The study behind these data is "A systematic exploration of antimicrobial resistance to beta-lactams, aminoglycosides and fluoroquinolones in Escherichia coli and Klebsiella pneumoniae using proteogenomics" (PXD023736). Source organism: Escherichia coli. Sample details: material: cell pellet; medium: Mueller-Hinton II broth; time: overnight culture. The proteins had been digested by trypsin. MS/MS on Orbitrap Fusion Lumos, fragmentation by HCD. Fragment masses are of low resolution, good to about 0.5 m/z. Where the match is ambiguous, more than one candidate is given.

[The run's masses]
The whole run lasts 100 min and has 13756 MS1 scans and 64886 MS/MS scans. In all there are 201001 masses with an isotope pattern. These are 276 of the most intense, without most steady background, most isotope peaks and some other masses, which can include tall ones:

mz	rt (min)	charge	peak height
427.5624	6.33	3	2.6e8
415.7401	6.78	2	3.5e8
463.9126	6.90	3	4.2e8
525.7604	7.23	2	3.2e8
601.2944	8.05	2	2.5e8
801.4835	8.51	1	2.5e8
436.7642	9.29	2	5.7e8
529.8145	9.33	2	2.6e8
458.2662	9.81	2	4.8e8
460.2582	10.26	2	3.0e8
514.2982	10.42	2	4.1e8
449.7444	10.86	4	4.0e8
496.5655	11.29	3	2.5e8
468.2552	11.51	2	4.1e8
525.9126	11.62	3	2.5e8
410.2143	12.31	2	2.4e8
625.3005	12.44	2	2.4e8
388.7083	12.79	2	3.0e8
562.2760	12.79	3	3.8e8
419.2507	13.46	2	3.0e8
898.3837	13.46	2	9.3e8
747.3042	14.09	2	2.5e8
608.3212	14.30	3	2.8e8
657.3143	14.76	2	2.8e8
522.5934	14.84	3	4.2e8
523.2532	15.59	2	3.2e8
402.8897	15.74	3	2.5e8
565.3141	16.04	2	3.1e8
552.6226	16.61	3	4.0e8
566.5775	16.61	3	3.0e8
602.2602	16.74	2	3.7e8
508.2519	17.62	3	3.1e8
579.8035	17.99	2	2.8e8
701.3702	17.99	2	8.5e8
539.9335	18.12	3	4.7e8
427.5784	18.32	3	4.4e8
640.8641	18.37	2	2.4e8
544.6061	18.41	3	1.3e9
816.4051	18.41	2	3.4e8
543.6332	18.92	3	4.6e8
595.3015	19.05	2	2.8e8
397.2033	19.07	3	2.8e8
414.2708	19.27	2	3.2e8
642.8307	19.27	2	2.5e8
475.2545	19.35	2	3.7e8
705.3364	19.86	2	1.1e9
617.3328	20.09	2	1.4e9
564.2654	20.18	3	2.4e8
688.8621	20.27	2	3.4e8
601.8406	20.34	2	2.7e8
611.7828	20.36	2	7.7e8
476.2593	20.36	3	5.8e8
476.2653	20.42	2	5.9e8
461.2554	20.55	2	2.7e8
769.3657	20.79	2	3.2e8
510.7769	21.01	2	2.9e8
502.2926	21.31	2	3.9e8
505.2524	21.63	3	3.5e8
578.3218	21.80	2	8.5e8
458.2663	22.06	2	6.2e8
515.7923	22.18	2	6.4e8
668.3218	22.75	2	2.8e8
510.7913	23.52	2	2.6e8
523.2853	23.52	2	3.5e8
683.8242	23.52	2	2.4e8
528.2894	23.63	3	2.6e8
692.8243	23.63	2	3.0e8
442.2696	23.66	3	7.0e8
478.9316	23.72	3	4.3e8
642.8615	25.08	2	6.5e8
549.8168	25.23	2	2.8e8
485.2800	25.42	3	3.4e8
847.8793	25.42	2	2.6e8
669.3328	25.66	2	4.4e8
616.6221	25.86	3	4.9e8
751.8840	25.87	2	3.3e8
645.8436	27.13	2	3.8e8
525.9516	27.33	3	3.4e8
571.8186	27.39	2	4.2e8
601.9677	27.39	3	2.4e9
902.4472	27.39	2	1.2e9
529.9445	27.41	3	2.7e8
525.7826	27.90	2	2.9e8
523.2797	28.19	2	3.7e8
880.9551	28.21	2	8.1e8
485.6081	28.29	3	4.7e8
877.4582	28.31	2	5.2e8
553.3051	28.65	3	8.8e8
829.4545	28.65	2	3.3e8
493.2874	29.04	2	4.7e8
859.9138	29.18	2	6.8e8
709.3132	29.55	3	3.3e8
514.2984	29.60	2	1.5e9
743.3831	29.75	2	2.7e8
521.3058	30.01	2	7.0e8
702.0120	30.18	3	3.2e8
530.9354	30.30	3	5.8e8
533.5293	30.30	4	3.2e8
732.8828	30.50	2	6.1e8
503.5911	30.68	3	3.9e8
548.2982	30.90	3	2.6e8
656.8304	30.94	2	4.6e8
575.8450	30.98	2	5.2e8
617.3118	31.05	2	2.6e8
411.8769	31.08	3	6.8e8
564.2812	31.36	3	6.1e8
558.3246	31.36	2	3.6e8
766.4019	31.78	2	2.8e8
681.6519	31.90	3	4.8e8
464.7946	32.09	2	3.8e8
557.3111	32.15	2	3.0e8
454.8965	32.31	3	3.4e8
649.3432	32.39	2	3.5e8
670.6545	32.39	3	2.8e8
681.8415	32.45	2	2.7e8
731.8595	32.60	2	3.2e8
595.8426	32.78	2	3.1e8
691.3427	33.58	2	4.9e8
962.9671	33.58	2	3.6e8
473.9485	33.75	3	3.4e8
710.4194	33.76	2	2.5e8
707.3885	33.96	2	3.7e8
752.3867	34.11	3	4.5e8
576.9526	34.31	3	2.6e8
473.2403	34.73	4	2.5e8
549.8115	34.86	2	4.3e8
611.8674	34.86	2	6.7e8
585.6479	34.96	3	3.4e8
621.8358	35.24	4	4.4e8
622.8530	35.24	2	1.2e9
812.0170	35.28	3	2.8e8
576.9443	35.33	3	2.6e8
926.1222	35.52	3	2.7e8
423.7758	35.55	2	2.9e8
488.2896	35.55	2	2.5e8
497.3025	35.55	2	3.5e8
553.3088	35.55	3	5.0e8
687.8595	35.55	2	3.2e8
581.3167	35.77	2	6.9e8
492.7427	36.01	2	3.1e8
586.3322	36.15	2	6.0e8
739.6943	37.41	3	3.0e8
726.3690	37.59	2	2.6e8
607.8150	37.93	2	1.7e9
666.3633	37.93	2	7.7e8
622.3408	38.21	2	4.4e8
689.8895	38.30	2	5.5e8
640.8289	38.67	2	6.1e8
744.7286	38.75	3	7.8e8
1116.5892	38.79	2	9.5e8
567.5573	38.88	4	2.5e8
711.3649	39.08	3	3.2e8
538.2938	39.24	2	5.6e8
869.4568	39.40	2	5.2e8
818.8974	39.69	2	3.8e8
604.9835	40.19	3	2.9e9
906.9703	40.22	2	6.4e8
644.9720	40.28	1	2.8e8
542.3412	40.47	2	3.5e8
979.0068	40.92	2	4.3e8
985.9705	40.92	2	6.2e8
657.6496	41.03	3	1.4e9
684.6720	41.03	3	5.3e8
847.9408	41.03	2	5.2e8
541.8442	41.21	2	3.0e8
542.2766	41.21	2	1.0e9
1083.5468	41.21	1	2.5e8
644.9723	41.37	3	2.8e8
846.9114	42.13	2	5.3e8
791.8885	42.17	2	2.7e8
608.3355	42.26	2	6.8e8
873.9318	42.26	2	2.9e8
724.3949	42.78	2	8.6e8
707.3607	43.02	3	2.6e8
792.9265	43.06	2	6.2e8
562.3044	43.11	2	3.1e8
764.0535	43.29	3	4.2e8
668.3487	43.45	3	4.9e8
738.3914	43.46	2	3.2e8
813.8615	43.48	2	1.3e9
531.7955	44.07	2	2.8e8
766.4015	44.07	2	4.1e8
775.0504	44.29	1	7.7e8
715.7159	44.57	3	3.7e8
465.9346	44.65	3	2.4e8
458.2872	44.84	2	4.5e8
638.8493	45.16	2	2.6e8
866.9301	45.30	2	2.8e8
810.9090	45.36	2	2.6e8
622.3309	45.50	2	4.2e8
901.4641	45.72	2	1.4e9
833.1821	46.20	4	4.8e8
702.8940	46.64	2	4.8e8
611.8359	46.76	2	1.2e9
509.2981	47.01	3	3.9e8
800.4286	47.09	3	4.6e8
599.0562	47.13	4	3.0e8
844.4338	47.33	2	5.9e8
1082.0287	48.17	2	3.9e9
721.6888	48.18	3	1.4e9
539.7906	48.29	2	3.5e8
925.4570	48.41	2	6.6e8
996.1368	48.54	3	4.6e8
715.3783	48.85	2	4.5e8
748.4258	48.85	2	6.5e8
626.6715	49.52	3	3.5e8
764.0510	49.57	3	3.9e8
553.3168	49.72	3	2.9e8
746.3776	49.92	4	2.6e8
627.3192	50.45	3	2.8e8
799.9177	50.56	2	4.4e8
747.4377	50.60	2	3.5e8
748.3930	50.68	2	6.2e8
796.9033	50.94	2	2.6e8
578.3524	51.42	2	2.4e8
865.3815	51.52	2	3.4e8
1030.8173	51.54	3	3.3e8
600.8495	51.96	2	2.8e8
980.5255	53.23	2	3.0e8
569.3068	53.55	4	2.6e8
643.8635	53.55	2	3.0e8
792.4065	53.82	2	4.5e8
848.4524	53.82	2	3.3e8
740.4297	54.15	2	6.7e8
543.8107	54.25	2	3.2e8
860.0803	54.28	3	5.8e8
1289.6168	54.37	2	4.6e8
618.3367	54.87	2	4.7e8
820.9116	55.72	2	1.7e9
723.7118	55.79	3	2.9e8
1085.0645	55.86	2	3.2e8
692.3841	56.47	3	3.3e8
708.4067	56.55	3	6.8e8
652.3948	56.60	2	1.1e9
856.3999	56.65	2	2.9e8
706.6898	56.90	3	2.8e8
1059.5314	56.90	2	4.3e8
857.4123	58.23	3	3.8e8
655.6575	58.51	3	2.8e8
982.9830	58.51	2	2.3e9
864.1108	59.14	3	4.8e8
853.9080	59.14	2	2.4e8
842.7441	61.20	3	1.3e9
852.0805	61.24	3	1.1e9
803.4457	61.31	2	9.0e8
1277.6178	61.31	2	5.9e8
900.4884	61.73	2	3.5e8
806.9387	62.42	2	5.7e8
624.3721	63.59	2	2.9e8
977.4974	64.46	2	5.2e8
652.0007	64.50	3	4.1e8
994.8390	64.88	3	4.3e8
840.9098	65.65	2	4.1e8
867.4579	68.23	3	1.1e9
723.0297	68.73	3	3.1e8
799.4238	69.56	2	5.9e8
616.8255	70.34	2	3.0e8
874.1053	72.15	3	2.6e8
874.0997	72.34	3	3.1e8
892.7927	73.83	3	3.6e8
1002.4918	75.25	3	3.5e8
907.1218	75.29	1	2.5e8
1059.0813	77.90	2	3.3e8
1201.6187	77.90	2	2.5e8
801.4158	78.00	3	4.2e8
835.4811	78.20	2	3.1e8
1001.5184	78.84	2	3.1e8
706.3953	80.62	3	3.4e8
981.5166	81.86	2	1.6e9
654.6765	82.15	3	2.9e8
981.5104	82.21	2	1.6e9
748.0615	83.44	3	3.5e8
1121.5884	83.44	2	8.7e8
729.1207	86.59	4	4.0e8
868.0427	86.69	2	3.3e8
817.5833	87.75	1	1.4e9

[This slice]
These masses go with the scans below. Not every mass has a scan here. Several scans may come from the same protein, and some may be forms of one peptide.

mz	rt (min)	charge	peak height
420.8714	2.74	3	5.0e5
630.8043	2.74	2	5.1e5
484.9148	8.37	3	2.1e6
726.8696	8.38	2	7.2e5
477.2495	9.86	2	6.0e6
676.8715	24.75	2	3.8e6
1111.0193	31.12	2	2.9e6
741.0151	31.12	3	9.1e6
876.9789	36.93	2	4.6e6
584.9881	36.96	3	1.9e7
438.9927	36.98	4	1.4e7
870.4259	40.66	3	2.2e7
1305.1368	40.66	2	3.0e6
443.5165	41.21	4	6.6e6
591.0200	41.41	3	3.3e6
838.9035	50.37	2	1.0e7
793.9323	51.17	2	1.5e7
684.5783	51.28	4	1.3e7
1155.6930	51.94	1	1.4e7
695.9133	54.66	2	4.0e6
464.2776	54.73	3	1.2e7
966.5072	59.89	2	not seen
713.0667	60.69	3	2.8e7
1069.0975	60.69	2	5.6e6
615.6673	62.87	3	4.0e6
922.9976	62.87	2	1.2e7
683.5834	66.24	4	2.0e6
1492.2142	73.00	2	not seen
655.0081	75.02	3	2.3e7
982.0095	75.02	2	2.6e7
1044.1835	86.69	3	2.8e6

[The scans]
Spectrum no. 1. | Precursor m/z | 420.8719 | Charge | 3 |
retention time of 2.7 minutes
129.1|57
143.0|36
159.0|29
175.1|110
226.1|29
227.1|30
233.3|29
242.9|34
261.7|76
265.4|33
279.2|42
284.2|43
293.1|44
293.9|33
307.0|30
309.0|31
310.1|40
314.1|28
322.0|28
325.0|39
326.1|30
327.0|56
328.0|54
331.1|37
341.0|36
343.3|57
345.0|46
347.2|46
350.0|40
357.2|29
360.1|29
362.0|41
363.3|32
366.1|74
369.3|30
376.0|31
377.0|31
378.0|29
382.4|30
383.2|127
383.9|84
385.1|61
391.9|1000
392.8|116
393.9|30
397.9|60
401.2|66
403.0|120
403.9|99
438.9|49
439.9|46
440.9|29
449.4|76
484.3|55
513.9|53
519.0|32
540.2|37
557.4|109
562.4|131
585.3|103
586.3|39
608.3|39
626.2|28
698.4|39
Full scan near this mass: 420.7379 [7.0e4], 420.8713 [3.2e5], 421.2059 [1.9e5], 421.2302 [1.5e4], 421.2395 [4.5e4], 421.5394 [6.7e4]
Suggested sequence: M[Oxidation]SEDPKRPER (prob. 0.99)
Source protein: Chromosome partition protein MukB (mukB, Q8XDG0)
Peak identities: y6^2 (391.9), y1 (175.1), y4 or y9^2 (557.4), y3 (401.2)

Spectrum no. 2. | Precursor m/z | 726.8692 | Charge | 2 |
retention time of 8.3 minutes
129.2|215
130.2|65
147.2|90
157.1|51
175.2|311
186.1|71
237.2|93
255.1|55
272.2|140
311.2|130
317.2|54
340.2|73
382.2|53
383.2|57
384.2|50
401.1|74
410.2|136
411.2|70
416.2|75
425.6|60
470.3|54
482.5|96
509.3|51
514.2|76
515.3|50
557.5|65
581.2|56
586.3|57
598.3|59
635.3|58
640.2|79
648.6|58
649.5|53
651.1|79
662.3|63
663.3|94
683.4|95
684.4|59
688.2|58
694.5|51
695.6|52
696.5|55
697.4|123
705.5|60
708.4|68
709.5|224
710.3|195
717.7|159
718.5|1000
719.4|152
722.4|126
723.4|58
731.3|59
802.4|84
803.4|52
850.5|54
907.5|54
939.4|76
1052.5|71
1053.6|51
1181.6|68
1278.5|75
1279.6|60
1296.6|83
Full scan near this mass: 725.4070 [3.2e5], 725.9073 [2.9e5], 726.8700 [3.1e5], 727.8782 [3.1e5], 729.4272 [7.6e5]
Suggested sequence: RDELHAQLSNNR (prob. 0.99)
Source protein: Chromosome partition protein MukB (mukB, Q8XDG0)
Peak identities: y1 (175.2), a1 (129.2), prec-18^2 (717.7), b2 (272.2), b6 (722.4), b8^2 (482.5), y7 (802.4), y11 (1296.6), b4 (514.2), y8 (939.4), b3 (401.1), y9 (1052.5), y10 (1181.6), y6 (731.3), b6 iso1 (723.4), y5-17 (586.3), b3-18 (383.2), b2-17 (255.1), b7 (850.5), y8^2 (470.3), y7 iso1 (803.4), y1-18 (157.1), y9 iso1 (1053.6)

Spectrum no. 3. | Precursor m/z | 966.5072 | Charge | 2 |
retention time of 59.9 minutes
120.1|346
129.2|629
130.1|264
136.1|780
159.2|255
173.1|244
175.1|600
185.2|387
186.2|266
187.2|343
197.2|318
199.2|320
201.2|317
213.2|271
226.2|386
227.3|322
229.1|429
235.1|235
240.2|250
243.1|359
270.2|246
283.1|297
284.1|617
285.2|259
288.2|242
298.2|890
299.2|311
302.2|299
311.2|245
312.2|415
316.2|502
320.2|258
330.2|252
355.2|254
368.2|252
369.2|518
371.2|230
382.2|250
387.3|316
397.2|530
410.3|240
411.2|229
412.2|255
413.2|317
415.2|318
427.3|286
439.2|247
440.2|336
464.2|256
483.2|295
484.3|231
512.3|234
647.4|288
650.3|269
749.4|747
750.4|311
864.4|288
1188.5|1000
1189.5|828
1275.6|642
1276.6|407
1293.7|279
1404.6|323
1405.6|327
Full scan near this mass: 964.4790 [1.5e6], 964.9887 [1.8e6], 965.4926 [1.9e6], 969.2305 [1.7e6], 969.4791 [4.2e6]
Suggested sequence: LDSVIESPQVDVSVAAFR (prob. 0.99)
Source protein: Putative polysaccharide export protein GfcE (gfcE, P0A933)
Peak identities: y11 (1188.5), b3-18 (298.2), y11 iso1 (1189.5), y7 (749.4), y12 (1275.6), y1 (175.1), b4-18 (397.2), b3 (316.2), b2 (229.1), y12 iso1 (1276.6), immonium F (120.1), y13 iso1 (1405.6), y13 (1404.6), b4 (415.2), a2 (201.2), y7 iso1 (750.4), y8 (864.4), y6 (650.3), y4 (464.2), a3 (288.2)

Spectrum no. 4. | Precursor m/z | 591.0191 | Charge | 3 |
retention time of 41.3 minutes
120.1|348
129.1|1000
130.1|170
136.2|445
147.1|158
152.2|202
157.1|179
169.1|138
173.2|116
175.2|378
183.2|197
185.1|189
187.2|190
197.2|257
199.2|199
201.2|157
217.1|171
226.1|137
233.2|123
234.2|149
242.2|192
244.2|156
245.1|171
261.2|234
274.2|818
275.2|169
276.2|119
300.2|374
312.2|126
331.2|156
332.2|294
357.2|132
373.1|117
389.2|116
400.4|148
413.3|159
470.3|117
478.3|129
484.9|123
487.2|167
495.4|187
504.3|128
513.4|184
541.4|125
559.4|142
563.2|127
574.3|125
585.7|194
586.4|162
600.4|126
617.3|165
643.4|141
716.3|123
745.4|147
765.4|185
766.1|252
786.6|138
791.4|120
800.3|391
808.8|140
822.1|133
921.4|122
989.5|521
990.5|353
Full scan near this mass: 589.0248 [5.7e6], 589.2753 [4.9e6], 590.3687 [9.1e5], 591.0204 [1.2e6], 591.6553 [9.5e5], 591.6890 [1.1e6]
Suggested sequence: KIDAIIKPFKLDDVR (prob. 0.99)
Source protein: Nitrogen regulatory protein P-II 1 (glnB, P0A9Z3)
Peak identities: y2 (274.2), y8 (989.5), y1 (175.2), y8 iso1 (990.5), immonium F (120.1), b2 (242.2), y8^2 (495.4), y13^2 (765.4), y1-18 (157.1), y5 (617.3), y6 (745.4), y9^2 (559.4), y14^2 (822.1), b3 (357.2), y4 (504.3), b5 (541.4), y3 (389.2)

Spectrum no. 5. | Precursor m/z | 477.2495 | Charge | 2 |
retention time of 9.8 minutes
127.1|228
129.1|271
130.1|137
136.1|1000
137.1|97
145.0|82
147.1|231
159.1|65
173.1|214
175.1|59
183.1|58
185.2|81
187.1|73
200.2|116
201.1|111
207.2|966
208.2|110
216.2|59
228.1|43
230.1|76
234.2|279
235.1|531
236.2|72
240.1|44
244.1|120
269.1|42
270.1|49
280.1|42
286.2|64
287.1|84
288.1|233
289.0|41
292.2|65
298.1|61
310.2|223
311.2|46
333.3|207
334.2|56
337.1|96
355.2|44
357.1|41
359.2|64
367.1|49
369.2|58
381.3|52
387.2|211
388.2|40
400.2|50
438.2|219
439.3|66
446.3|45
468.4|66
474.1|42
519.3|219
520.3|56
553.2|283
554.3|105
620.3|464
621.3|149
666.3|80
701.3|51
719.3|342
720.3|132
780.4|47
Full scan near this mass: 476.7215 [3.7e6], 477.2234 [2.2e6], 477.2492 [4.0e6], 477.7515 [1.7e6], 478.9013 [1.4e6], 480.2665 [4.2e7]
Suggested sequence: AYVTGEVSK (prob. 0.99)
Source protein: Putative polysaccharide export protein GfcE (gfcE, P0A933)
Peak identities: immonium Y (136.1), a2 (207.2), b2 (235.1), y6 (620.3), y7 (719.3), y2 (234.2), y1-18 (129.1), y1 (147.1), y5 (519.3), y3 (333.3), b6 (621.3), y2-18 (216.2), y5 iso1 (520.3), b3 (334.2), y7-18 (701.3)

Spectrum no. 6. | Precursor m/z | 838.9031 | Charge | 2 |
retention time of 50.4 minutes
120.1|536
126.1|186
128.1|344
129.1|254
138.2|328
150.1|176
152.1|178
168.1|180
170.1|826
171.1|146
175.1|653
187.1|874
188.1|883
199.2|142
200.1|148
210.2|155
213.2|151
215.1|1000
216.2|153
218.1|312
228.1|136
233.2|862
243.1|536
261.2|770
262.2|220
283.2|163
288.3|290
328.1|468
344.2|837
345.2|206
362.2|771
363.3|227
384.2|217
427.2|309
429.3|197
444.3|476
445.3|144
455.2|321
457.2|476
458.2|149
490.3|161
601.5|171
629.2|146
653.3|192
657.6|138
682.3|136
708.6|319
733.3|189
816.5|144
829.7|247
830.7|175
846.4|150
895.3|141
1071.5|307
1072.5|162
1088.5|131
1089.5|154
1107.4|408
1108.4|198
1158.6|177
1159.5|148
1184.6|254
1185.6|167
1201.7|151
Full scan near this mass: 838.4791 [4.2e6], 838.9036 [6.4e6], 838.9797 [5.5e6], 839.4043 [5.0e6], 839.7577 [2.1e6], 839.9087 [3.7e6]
Suggested sequence: DVIELPDNQYDLDK (prob. 0.99)
Source protein: Putative polysaccharide export protein GfcE (gfcE, P0A933)
Peak identities: b2 (215.1), a2 (187.1), b4 (457.2), b3 (328.1), y9 (1107.4), prec-18^2 (829.7), y9 iso1 (1108.4), a4 (429.3), y5 (653.3), y4 (490.3), y9-18 (1089.5), b4 iso1 (458.2), y7 (895.3)

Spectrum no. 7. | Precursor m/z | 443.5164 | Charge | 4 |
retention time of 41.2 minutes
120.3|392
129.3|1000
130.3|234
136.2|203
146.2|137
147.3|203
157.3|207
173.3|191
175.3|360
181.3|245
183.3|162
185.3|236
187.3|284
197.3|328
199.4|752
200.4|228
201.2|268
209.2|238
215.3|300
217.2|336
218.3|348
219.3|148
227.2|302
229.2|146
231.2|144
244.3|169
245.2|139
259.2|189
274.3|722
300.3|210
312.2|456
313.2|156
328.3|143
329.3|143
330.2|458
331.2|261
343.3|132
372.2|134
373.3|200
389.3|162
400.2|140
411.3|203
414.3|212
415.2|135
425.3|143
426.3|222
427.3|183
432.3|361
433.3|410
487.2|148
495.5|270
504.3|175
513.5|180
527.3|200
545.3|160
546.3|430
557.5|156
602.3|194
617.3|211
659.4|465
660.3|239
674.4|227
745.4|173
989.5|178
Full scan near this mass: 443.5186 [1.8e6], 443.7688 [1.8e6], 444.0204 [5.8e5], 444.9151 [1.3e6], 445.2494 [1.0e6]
The same neutral mass as scan 4, at another charge and at about the same time. Shared peaks include scan 4's y1, y2, y3, y4, y5, y6, y8 and y8^2.
Suggested sequence: KIDAIIKPFKLDDVR (prob. 0.99)
Source protein: Nitrogen regulatory protein P-II 1 (glnB, P0A9Z3)
Peak identities: y2 (274.3), immonium F (120.3), y1 (175.3), y8^2 (495.5), y5 (617.3), b4-17 or y10^3 (411.3), y6^2 or y9^3 (373.3), y8 (989.5), y4 (504.3), y6 (745.4), y3 (389.3), a3 (329.3), y3-17 (372.2)

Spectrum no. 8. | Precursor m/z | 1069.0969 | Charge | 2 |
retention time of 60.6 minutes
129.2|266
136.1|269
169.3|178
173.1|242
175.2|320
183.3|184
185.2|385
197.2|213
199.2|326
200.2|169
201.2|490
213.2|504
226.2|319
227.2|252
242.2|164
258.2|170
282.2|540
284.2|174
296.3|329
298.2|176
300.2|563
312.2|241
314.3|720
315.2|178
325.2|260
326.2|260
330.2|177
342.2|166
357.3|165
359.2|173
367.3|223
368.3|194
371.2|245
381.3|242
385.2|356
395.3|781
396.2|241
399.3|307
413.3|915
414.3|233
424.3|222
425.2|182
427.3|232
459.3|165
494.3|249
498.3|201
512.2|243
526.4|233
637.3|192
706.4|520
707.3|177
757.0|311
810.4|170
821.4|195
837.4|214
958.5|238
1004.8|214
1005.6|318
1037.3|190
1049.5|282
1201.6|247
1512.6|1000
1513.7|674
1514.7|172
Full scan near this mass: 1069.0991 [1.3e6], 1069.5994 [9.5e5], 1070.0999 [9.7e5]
Suggested sequence: VISLLVPTISGVHDLTETSR (prob. 0.99)
Source protein: Putative polysaccharide export protein GfcE (gfcE, P0A933)
Peak identities: y14 (1512.6), b4 (413.3), b4-18 (395.3), y14 iso1 (1513.7), b3 (300.2), b3-18 (282.2), y6 (706.4), b2 (213.2), a2 (185.2), y1 (175.2), b10-18 (1005.6), y14^2 (757.0), y11 (1201.6), b4-18 iso1 (396.2), y8 (958.5), b5 (526.4), b4 iso1 (414.3), a5 (498.3), y7 (821.4), y6 iso1 (707.3)

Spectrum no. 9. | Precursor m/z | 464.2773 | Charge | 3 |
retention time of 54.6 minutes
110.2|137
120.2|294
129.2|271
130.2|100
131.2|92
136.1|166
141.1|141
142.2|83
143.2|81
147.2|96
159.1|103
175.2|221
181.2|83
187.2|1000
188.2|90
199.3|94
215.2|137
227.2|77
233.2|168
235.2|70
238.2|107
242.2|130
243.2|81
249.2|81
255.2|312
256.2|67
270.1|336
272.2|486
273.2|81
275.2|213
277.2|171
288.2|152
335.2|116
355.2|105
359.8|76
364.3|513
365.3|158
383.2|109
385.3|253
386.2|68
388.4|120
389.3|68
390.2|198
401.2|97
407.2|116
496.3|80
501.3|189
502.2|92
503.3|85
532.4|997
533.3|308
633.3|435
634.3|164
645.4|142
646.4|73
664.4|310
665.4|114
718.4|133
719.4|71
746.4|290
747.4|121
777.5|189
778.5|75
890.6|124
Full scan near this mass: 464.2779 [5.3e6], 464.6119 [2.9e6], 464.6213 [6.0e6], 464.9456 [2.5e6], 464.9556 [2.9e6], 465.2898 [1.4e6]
Suggested sequence: LLHPGDILFIPR (prob. 0.99)
Source protein: Putative polysaccharide export protein GfcE (gfcE, P0A933)
Peak identities: y4 (532.4), b3 (364.3), y2 (272.2), b6 (633.3), y2-17 (255.2), y4 iso1 (533.3), immonium F (120.2), b7 (746.4), y3 (385.3), y1 (175.2), b6 iso1 (634.3), b3 iso1 (365.3), y5 (645.4), b7 iso1 (747.4), a2 (199.3), b2 (227.2), y5 iso1 (646.4), y3 iso1 (386.2)

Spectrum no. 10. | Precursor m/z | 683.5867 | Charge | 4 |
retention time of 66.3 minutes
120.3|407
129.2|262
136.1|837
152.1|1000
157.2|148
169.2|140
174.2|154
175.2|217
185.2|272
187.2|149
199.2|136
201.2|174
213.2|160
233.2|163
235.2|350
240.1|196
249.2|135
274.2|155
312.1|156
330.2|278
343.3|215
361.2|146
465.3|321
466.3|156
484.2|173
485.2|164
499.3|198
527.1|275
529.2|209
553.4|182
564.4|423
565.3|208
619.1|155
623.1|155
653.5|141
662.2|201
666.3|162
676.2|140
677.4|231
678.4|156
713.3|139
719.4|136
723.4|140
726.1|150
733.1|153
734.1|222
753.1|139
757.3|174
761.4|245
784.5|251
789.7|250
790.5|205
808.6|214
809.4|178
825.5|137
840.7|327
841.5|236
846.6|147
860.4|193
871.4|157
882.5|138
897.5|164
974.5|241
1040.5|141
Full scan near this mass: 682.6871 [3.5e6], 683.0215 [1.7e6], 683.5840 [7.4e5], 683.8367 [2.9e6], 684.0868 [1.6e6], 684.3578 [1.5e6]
Suggested sequence: IC[Carbamidomethyl]SIPHPSYHEEQLAEYIVGW[Trp->Kynurenin]AK (prob. 0.85)
Source protein: Cytosol non-specific dipeptidase (pepD, P15288)
Peak identities: immonium Y (136.1), y5 (564.4), y7 (840.7), y4 (465.3), y6 (677.4), b3-18 (343.3), y5 iso1 (565.3), b5-18 (553.4), y2-17 (201.2), y4^2 (233.2), b2 (274.2), b12^2 (726.1), b14^2 (846.6), b3 (361.2), y9 (1040.5)

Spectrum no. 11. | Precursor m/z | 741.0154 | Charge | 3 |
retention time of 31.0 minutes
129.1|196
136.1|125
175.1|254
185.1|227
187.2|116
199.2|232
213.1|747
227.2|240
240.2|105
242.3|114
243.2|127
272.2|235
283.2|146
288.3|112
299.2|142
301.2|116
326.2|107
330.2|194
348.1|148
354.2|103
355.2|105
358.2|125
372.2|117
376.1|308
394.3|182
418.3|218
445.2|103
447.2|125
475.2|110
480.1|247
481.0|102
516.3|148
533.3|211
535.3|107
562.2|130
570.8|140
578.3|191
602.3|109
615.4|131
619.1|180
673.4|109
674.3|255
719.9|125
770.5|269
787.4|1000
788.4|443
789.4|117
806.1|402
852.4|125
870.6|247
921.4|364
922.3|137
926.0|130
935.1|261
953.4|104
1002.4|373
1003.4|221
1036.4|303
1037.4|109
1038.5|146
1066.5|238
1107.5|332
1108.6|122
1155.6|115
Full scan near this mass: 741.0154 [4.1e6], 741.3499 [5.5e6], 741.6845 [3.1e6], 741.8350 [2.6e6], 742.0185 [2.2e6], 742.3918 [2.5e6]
Suggested sequence: ATQATLSNAM[Oxidation]DVSQPNNW[Trp->Kynurenin]PR (prob. 0.40)
Source protein: Threonine synthase (thrC, P00934), if the peptide is right
Peak identities: y6 or b8 (787.4), y8 (1002.4), y1 (175.1), y2 (272.2), y8 iso1 (1003.4), y6^2 or b8^2 (394.3), b4 (372.2), b3 (301.2), b7 (673.4), b4-18 (354.2)

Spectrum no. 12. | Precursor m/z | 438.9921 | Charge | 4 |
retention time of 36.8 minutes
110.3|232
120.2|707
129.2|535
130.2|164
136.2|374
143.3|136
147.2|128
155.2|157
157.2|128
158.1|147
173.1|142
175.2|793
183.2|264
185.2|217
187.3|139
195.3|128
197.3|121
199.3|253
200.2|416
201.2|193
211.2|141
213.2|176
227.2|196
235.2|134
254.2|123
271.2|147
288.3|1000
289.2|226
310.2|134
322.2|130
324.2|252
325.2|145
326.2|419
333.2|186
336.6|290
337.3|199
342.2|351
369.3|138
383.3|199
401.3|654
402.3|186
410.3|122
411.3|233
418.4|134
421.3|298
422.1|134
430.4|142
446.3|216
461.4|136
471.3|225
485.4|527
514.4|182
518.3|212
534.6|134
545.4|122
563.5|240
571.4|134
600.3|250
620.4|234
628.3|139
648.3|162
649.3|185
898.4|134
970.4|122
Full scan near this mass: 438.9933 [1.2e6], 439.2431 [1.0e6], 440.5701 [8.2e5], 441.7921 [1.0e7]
Suggested sequence: GFHVERDQVGNILIR (prob. 0.99)
Source protein: Cytosol non-specific dipeptidase (pepD, P15288)
Peak identities: y2 (288.3), y1 (175.2), immonium F (120.2), y3 (401.3), b8^2 (485.4), b3 (342.2), b7^2 (421.3), b3-18 or b8^3 (324.2), b10^2 (563.5), b11^2 (620.4), immonium H (110.3), y3-18 (383.3), y3 iso1 (402.3), y4 or y9^2 (514.4), y1-17 (158.1), y2-17 (271.2), y5 (628.3), y1-18 (157.2)

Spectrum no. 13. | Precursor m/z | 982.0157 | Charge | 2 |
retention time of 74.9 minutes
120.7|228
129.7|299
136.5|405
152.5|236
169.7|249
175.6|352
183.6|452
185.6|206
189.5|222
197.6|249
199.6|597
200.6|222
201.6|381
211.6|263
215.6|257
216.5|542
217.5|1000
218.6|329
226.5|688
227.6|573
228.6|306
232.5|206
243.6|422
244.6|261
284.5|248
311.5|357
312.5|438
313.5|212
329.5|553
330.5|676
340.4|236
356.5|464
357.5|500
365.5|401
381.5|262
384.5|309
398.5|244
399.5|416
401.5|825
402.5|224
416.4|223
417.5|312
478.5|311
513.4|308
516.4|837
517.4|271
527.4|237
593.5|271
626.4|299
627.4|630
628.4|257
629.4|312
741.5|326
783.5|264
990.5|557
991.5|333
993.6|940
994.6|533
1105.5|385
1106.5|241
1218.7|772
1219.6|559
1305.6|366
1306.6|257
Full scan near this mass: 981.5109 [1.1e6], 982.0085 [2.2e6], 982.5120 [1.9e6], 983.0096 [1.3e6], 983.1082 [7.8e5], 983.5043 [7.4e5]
Suggested sequence: SELSQLSPQPLW[Trp->Kynurenin]DIFAK (prob. 0.90)
Source protein: Cytosol non-specific dipeptidase (pepD, P15288)
Peak identities: b2 (217.5), y8 (993.6), y10 (1218.7), b3 (330.5), y10 iso1 (1219.6), y8 iso1 (994.6), b3-18 (312.5), b4-18 (399.5), y3 (365.5), y11 (1305.6), b4 (417.5), y4 (478.5), y5 (593.5), y6 (783.5), y11 iso1 (1306.6), b5-18 (527.4), a2 (189.5)

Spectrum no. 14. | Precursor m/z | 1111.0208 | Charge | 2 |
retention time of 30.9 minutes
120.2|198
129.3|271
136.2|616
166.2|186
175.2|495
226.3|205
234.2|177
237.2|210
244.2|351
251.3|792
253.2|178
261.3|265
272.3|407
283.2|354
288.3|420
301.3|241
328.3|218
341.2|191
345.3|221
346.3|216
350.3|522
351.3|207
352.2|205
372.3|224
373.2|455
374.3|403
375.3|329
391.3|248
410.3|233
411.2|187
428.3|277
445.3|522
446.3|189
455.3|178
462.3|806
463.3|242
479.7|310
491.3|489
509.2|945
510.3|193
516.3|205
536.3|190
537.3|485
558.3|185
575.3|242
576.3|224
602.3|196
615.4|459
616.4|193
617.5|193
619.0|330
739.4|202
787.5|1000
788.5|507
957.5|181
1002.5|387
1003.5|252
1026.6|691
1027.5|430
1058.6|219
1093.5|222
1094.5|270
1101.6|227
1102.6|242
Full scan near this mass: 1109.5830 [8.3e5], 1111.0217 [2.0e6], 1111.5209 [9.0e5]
Suggested sequence: ATQATLSNAM[Oxidation]DVSQPNNW[Trp->Kynurenin]PR (prob. 0.40)
Source protein: Threonine synthase (thrC, P00934), if the peptide is right
Peak identities: y6 or b8 (787.5), y3 (462.3), a5 or y3-17 (445.3), y1 (175.2), y2 (272.3), y8 (1002.5), b3-18 (283.2), y8 iso1 (1003.5), y3 iso1 (463.3), b3 (301.3), y9 (1101.6), b4 (372.3), y4-18 or a6 (558.3), b5-18 (455.3)

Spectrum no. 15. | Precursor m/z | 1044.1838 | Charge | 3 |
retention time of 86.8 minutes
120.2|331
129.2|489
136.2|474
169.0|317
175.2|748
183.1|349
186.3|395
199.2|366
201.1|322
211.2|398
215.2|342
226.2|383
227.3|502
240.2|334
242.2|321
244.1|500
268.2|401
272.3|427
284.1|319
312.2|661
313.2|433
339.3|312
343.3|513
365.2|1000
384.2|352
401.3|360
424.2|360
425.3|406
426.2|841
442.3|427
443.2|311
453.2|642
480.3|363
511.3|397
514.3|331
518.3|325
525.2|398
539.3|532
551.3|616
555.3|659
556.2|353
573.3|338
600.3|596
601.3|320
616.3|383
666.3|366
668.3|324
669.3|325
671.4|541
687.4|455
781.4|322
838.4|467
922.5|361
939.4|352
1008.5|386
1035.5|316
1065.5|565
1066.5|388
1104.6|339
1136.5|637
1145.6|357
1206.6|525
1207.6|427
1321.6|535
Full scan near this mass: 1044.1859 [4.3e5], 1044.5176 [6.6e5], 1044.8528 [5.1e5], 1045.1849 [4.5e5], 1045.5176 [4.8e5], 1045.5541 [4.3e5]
Suggested sequence: SGQQPITNIPLTIM[Oxidation]DAINAAGGLTADADW[Trp->Kynurenin]R (prob. 0.40)
Source protein: Putative polysaccharide export protein GfcE (gfcE, P0A933), if the peptide is right
Peak identities: y2 (365.2), y1 (175.2), y11 (1136.5), y4 (551.3), y10 (1065.5), y13 (1321.6), y7 (838.4), y12 (1207.6), y10 iso1 (1066.5), y9 (1008.5), y5 (666.3), y3 (480.3), b9 (939.4)

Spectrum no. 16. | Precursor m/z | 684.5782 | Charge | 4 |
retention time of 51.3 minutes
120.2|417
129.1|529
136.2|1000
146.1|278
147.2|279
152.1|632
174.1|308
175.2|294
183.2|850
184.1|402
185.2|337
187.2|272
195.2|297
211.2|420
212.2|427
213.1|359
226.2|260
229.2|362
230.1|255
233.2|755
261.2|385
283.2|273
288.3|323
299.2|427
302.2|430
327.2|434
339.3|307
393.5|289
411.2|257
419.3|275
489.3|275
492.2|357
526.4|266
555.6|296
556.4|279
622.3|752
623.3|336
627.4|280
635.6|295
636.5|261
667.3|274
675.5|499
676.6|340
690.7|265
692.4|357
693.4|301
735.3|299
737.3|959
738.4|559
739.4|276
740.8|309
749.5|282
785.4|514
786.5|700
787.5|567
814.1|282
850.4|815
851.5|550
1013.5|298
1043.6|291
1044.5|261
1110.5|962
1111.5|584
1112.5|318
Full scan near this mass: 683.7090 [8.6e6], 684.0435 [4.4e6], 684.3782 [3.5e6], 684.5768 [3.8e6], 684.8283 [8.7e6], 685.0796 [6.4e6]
Suggested sequence: NNDTVHDFTKDPIQPYIDGEW[Trp->Kynurenin]VK (prob. 0.85)
Source protein: Cytosol non-specific dipeptidase (pepD, P15288)
Peak identities: immonium Y (136.2), y9 (1110.5), y6 (737.3), y7 (850.4), y5 (622.3), y9 iso1 (1111.5), y6 iso1 (738.4), y7 iso1 (851.5), immonium F (120.2), b2 or y2-17 (229.2), y5 iso1 (623.3), y8 (1013.5), b13^2 (749.5), y1 (147.2), y3-17 (419.3), b17^3 or y11-18^2 (667.3), y4^2 (283.2)

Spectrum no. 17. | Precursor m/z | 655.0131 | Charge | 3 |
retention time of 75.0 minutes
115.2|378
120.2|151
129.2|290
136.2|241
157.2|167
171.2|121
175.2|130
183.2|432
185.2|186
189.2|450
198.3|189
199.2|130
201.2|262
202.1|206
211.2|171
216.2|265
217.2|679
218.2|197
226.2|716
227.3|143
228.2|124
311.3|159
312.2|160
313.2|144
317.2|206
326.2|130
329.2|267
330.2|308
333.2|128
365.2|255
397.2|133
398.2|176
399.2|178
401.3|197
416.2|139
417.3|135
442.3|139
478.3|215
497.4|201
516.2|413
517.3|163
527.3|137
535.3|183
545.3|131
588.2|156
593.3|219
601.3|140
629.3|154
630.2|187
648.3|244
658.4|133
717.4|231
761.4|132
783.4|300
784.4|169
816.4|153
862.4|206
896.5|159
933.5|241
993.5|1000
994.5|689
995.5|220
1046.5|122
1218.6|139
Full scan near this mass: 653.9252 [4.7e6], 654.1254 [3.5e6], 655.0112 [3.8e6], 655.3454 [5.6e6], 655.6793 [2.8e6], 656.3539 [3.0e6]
Same neutral mass as scan 13, at another charge and at about the same time. Shared peaks include that scan's b2, b3, y3, y4, y5, y6, y8 and y10.
Suggested sequence: SELSQLSPQPLW[Trp->Kynurenin]DIFAK (prob. 0.90)
Source protein: Cytosol non-specific dipeptidase (pepD, P15288)
Peak identities: y8 (993.5), y8 iso1 (994.5), b2 (217.2), a2 (189.2), y3^2 (183.2), b3 (330.2), y6 (783.4), y3 (365.2), a7 (717.4), y5 (593.3), y4 (478.3), y8^2 (497.4), y2 (218.2), b4-18 (399.2), y6 iso1 (784.4), b3-18 (312.2), y7 (896.5), immonium F (120.2), y10 (1218.6), b5-18 (527.3), b6 (658.4), b5 (545.3)

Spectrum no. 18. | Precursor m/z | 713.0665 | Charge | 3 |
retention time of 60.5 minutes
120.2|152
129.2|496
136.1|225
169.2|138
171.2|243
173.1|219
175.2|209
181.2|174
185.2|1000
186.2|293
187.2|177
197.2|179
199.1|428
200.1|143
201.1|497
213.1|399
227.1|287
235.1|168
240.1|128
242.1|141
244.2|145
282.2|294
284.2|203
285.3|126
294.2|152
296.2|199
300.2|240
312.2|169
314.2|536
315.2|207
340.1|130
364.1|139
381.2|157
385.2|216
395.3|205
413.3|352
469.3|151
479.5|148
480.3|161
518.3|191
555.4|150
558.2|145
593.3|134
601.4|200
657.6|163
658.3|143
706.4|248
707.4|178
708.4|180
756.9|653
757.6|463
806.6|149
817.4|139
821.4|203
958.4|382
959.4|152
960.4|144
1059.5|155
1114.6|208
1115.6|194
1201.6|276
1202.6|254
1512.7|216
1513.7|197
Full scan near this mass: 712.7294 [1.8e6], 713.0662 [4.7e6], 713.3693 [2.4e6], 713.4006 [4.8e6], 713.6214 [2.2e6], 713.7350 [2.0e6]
The same neutral mass as scan 8, at another charge and at about the same time. The peaks in common include scan 8's b4, y1, y6, y7, y8, y11, y14 and y14^2.
Suggested sequence: VISLLVPTISGVHDLTETSR (prob. 0.99)
Source protein: Putative polysaccharide export protein GfcE (gfcE, P0A933)
Peak identities: a2 (185.2), y14^2 (756.9), b2 (213.1), y8 (958.4), b4 (413.3), b3-18 (282.2), y11 (1201.6), y11 iso1 (1202.6), y6 (706.4), b3 (300.2), a4 (385.2), y14 (1512.7), y1 (175.2), y10 (1114.6), b4-18 or y11-18^3 (395.3), y7 (821.4), y11^2 (601.4), y14 iso1 (1513.7), y13^2 (708.4), y8 iso1 (959.4), y15^2 (806.6), y10^2 (558.2), y2-18 (244.2), y5 (593.3)

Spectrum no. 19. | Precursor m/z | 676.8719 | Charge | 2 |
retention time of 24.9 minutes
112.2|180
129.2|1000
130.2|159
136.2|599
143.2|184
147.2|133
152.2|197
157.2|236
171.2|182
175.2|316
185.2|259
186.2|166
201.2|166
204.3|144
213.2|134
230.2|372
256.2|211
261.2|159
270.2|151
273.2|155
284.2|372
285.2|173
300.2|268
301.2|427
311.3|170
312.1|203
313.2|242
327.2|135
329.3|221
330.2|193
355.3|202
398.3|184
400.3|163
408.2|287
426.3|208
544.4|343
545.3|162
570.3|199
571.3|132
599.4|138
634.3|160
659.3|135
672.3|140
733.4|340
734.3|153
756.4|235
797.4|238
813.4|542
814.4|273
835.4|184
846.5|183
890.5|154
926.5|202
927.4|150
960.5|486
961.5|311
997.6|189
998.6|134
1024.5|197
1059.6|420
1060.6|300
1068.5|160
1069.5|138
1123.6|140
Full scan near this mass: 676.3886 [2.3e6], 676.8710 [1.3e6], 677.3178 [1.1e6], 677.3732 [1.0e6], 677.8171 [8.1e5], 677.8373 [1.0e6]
Suggested sequence: TKVNLYALM[Oxidation]QR (prob. 0.99)
Source protein: Putative polysaccharide export protein GfcE (gfcE, P0A933)
Peak identities: immonium Y (136.2), a3 (301.2), b2 (230.2), y1 (175.2), y6 (797.4), y1-18 (157.2), b3 (329.3), b4-17 (426.3), b3-17 (312.1), y8 (1024.5), b3-18 (311.3), y5 (634.3), y9 (1123.6), b2-17 (213.2)

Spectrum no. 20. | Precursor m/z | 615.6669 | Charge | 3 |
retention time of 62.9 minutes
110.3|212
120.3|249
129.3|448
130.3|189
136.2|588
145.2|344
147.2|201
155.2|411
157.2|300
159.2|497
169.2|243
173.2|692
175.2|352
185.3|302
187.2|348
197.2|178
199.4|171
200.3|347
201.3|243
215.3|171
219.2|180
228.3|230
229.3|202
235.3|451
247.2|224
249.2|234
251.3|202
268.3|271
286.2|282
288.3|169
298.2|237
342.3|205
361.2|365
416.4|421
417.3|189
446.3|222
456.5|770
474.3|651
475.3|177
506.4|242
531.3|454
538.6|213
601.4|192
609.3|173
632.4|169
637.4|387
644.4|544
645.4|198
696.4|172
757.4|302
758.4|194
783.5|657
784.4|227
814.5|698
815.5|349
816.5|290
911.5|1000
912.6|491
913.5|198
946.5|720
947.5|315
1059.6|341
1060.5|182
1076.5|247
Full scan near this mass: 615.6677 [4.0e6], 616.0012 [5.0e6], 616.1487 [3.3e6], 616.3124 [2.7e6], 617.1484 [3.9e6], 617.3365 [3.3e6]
Suggested sequence: M[Oxidation]VNIYPVTPGLIDQLR (prob. 0.99)
Source protein: Putative polysaccharide export protein GfcE (gfcE, P0A933)
Peak identities: y8 (911.5), y8^2 (456.5), y7 (814.5), b4 (474.3), immonium Y (136.2), y5 (644.4), y8 iso1 (912.6), y4 (531.3), y3 (416.4), b5 (637.4), b3 (361.2), y1 (175.2), y7 iso1 (815.5), y6 (757.4), y1-18 (157.2), b2 (247.2), a4 (446.3), y5 iso1 (645.4), b11^2 (601.4), a2 (219.2), b4 iso1 (475.3), a5 (609.3), y2 (288.3)

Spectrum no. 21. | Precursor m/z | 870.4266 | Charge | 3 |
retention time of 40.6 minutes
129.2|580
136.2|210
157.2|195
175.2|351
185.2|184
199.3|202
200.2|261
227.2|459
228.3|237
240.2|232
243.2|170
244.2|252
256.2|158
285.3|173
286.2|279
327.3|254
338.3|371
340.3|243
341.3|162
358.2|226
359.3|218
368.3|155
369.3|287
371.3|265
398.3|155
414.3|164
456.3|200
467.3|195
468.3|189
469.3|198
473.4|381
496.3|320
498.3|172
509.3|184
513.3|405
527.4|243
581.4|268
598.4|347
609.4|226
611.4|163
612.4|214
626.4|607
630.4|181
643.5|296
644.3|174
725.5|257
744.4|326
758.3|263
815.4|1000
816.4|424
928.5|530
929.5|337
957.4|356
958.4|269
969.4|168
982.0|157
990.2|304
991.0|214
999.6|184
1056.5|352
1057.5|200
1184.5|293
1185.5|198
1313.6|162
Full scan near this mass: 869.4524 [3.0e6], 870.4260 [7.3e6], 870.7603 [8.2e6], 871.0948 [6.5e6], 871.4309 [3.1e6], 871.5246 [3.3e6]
Suggested sequence: AKPIM[Oxidation]SQANPELEQQIANYEYR (prob. 0.99)
Source protein: Putative polysaccharide export protein GfcE (gfcE, P0A933)
Peak identities: y6 (815.4), b6-18 (626.4), y7 (928.5), y6 iso1 (816.4), y2 (338.3), b9 (957.4), y8 (1056.5), y1 (175.2), y7 iso1 (929.5), y5 (744.4), b18^2 (990.2), y9 (1184.5), b9 iso1 (958.4), b2 (200.2), y4-18 (612.4), immonium Y (136.2), y8 iso1 (1057.5), y9 iso1 (1185.5), y1-18 (157.2), y3 (467.3), y4 (630.4), y10 (1313.6)

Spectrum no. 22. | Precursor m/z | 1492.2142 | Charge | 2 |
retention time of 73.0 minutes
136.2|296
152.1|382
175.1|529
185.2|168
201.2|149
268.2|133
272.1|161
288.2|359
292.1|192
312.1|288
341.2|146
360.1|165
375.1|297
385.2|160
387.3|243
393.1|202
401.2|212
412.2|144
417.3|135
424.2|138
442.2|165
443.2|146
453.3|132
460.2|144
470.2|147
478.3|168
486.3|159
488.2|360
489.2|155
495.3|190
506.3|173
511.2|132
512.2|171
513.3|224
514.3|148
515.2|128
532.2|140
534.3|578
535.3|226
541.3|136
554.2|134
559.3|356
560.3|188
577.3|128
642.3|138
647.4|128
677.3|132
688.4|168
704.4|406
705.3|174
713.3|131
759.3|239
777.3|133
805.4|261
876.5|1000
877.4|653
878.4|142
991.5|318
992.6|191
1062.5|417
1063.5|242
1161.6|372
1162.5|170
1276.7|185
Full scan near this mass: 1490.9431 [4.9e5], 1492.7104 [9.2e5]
Suggested sequence: SGM[Oxidation]TLAEALGNAEGM[Oxidation]NQDVADATGIFVIR (prob. 0.99)
Source protein: Putative polysaccharide export protein GfcE (gfcE, P0A933)
Peak identities: y8 (876.5), y8 iso1 (877.4), y4 (534.3), y1 (175.1), y10 (1062.5), y6 (704.4), y11 (1161.6), b5-18 (488.2), y2 (288.2), b6-18 (559.3), y9 (991.5), b4-18 (375.1), y7 (805.4), y3 (387.3), y10 iso1 (1063.5), b8-18 (759.3), y4 iso1 (535.3), b4 (393.1), b3 (292.1), y9 iso1 (992.6), y12 (1276.7), y6 iso1 (705.3), b5 (506.3), y11 iso1 (1162.5), a5 (478.3), b5-18 iso1 (489.2), b8 (777.3), b6 (577.3), y5 (647.4)

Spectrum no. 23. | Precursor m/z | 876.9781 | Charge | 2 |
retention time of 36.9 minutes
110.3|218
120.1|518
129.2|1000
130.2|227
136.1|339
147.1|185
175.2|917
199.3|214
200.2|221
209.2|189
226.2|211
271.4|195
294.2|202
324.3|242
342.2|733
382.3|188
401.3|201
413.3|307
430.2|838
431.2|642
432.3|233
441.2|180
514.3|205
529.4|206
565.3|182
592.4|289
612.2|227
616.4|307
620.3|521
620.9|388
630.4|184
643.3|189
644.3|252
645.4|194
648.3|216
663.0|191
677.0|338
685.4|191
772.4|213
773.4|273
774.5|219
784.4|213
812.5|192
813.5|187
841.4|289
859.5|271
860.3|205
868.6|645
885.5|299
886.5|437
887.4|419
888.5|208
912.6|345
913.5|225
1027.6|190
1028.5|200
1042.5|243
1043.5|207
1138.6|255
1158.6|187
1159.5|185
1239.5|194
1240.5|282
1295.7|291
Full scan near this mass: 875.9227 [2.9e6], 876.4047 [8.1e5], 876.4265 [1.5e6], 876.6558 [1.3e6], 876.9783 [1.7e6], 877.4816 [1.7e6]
The same neutral mass as scan 12, at another charge and at about the same time. Recurring here: scan 12's b3, b11^2, y1 and y3.
Suggested sequence: GFHVERDQVGNILIR (prob. 0.99)
Source protein: Cytosol non-specific dipeptidase (pepD, P15288)
Peak identities: y1 (175.2), b3 (342.2), b11^2 (620.3), immonium F (120.1), y8 (912.6), b12^2 (677.0), a4 (413.3), y11-17 (1295.7), b7 (841.4), y10^2 (592.4), b3-18 (324.3), y8 iso1 (913.5), immonium H (110.3), y7 (784.4), y4 (514.3), y3 (401.3), b11 (1239.5), y6 (685.4), y9 (1027.6), b4 (441.2)

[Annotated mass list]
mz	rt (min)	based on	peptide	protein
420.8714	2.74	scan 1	M[Oxidation]SEDPKRPER	mukB
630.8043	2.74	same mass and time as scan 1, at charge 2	M[Oxidation]SEDPKRPER	mukB
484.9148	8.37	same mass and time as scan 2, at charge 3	RDELHAQLSNNR	mukB
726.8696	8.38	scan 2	RDELHAQLSNNR	mukB
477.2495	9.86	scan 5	AYVTGEVSK	gfcE
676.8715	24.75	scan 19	TKVNLYALM[Oxidation]QR	gfcE
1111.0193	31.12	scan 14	ATQATLSNAM[Oxidation]DVSQPNNW[Trp->Kynurenin]PR (only a guess)	thrC, if the peptide is right
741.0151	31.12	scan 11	ATQATLSNAM[Oxidation]DVSQPNNW[Trp->Kynurenin]PR (only a guess)	thrC, if the peptide is right
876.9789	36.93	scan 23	GFHVERDQVGNILIR	pepD
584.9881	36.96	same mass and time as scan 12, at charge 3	GFHVERDQVGNILIR	pepD
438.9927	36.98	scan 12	GFHVERDQVGNILIR	pepD
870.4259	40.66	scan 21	AKPIM[Oxidation]SQANPELEQQIANYEYR	gfcE
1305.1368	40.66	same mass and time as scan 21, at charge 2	AKPIM[Oxidation]SQANPELEQQIANYEYR	gfcE
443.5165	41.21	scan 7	KIDAIIKPFKLDDVR	glnB
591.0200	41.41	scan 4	KIDAIIKPFKLDDVR	glnB
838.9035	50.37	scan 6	DVIELPDNQYDLDK	gfcE
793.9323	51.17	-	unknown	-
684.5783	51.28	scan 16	NNDTVHDFTKDPIQPYIDGEW[Trp->Kynurenin]VK	pepD
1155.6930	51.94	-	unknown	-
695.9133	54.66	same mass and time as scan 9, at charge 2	LLHPGDILFIPR	gfcE
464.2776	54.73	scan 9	LLHPGDILFIPR	gfcE
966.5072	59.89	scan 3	LDSVIESPQVDVSVAAFR	gfcE
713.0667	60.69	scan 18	VISLLVPTISGVHDLTETSR	gfcE
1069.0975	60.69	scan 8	VISLLVPTISGVHDLTETSR	gfcE
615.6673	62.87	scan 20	M[Oxidation]VNIYPVTPGLIDQLR	gfcE
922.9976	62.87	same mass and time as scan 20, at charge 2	M[Oxidation]VNIYPVTPGLIDQLR	gfcE
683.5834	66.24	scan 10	IC[Carbamidomethyl]SIPHPSYHEEQLAEYIVGW[Trp->Kynurenin]AK	pepD
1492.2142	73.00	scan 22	SGM[Oxidation]TLAEALGNAEGM[Oxidation]NQDVADATGIFVIR	gfcE
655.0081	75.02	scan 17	SELSQLSPQPLW[Trp->Kynurenin]DIFAK	pepD
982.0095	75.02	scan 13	SELSQLSPQPLW[Trp->Kynurenin]DIFAK	pepD
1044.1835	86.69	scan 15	SGQQPITNIPLTIM[Oxidation]DAINAAGGLTADADW[Trp->Kynurenin]R (only a guess)	gfcE, if the peptide is right

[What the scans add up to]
- Scans 1 and 2: 2 peptides of Chromosome partition protein MukB (mukB, Q8XDG0). These scans cover residues 1061-1072 and 1173-1182 of its 1486 residues.
- Scans 3, 5, 6, 8, 9, 18, 19, 20, 21 and 22: 9 peptides of Putative polysaccharide export protein GfcE (gfcE, P0A933). These scans cover residues 35-86, 152-169, 173-181, 222-232, 240-251, 274-302 and 353-372 of its 379 residues. Scan 15 may belong here too.
- Scans 10, 12, 13, 16, 17 and 23: 4 peptides of Cytosol non-specific dipeptidase (pepD, P15288). These scans cover residues 2-41, 44-58 and 84-106 of its 485 residues.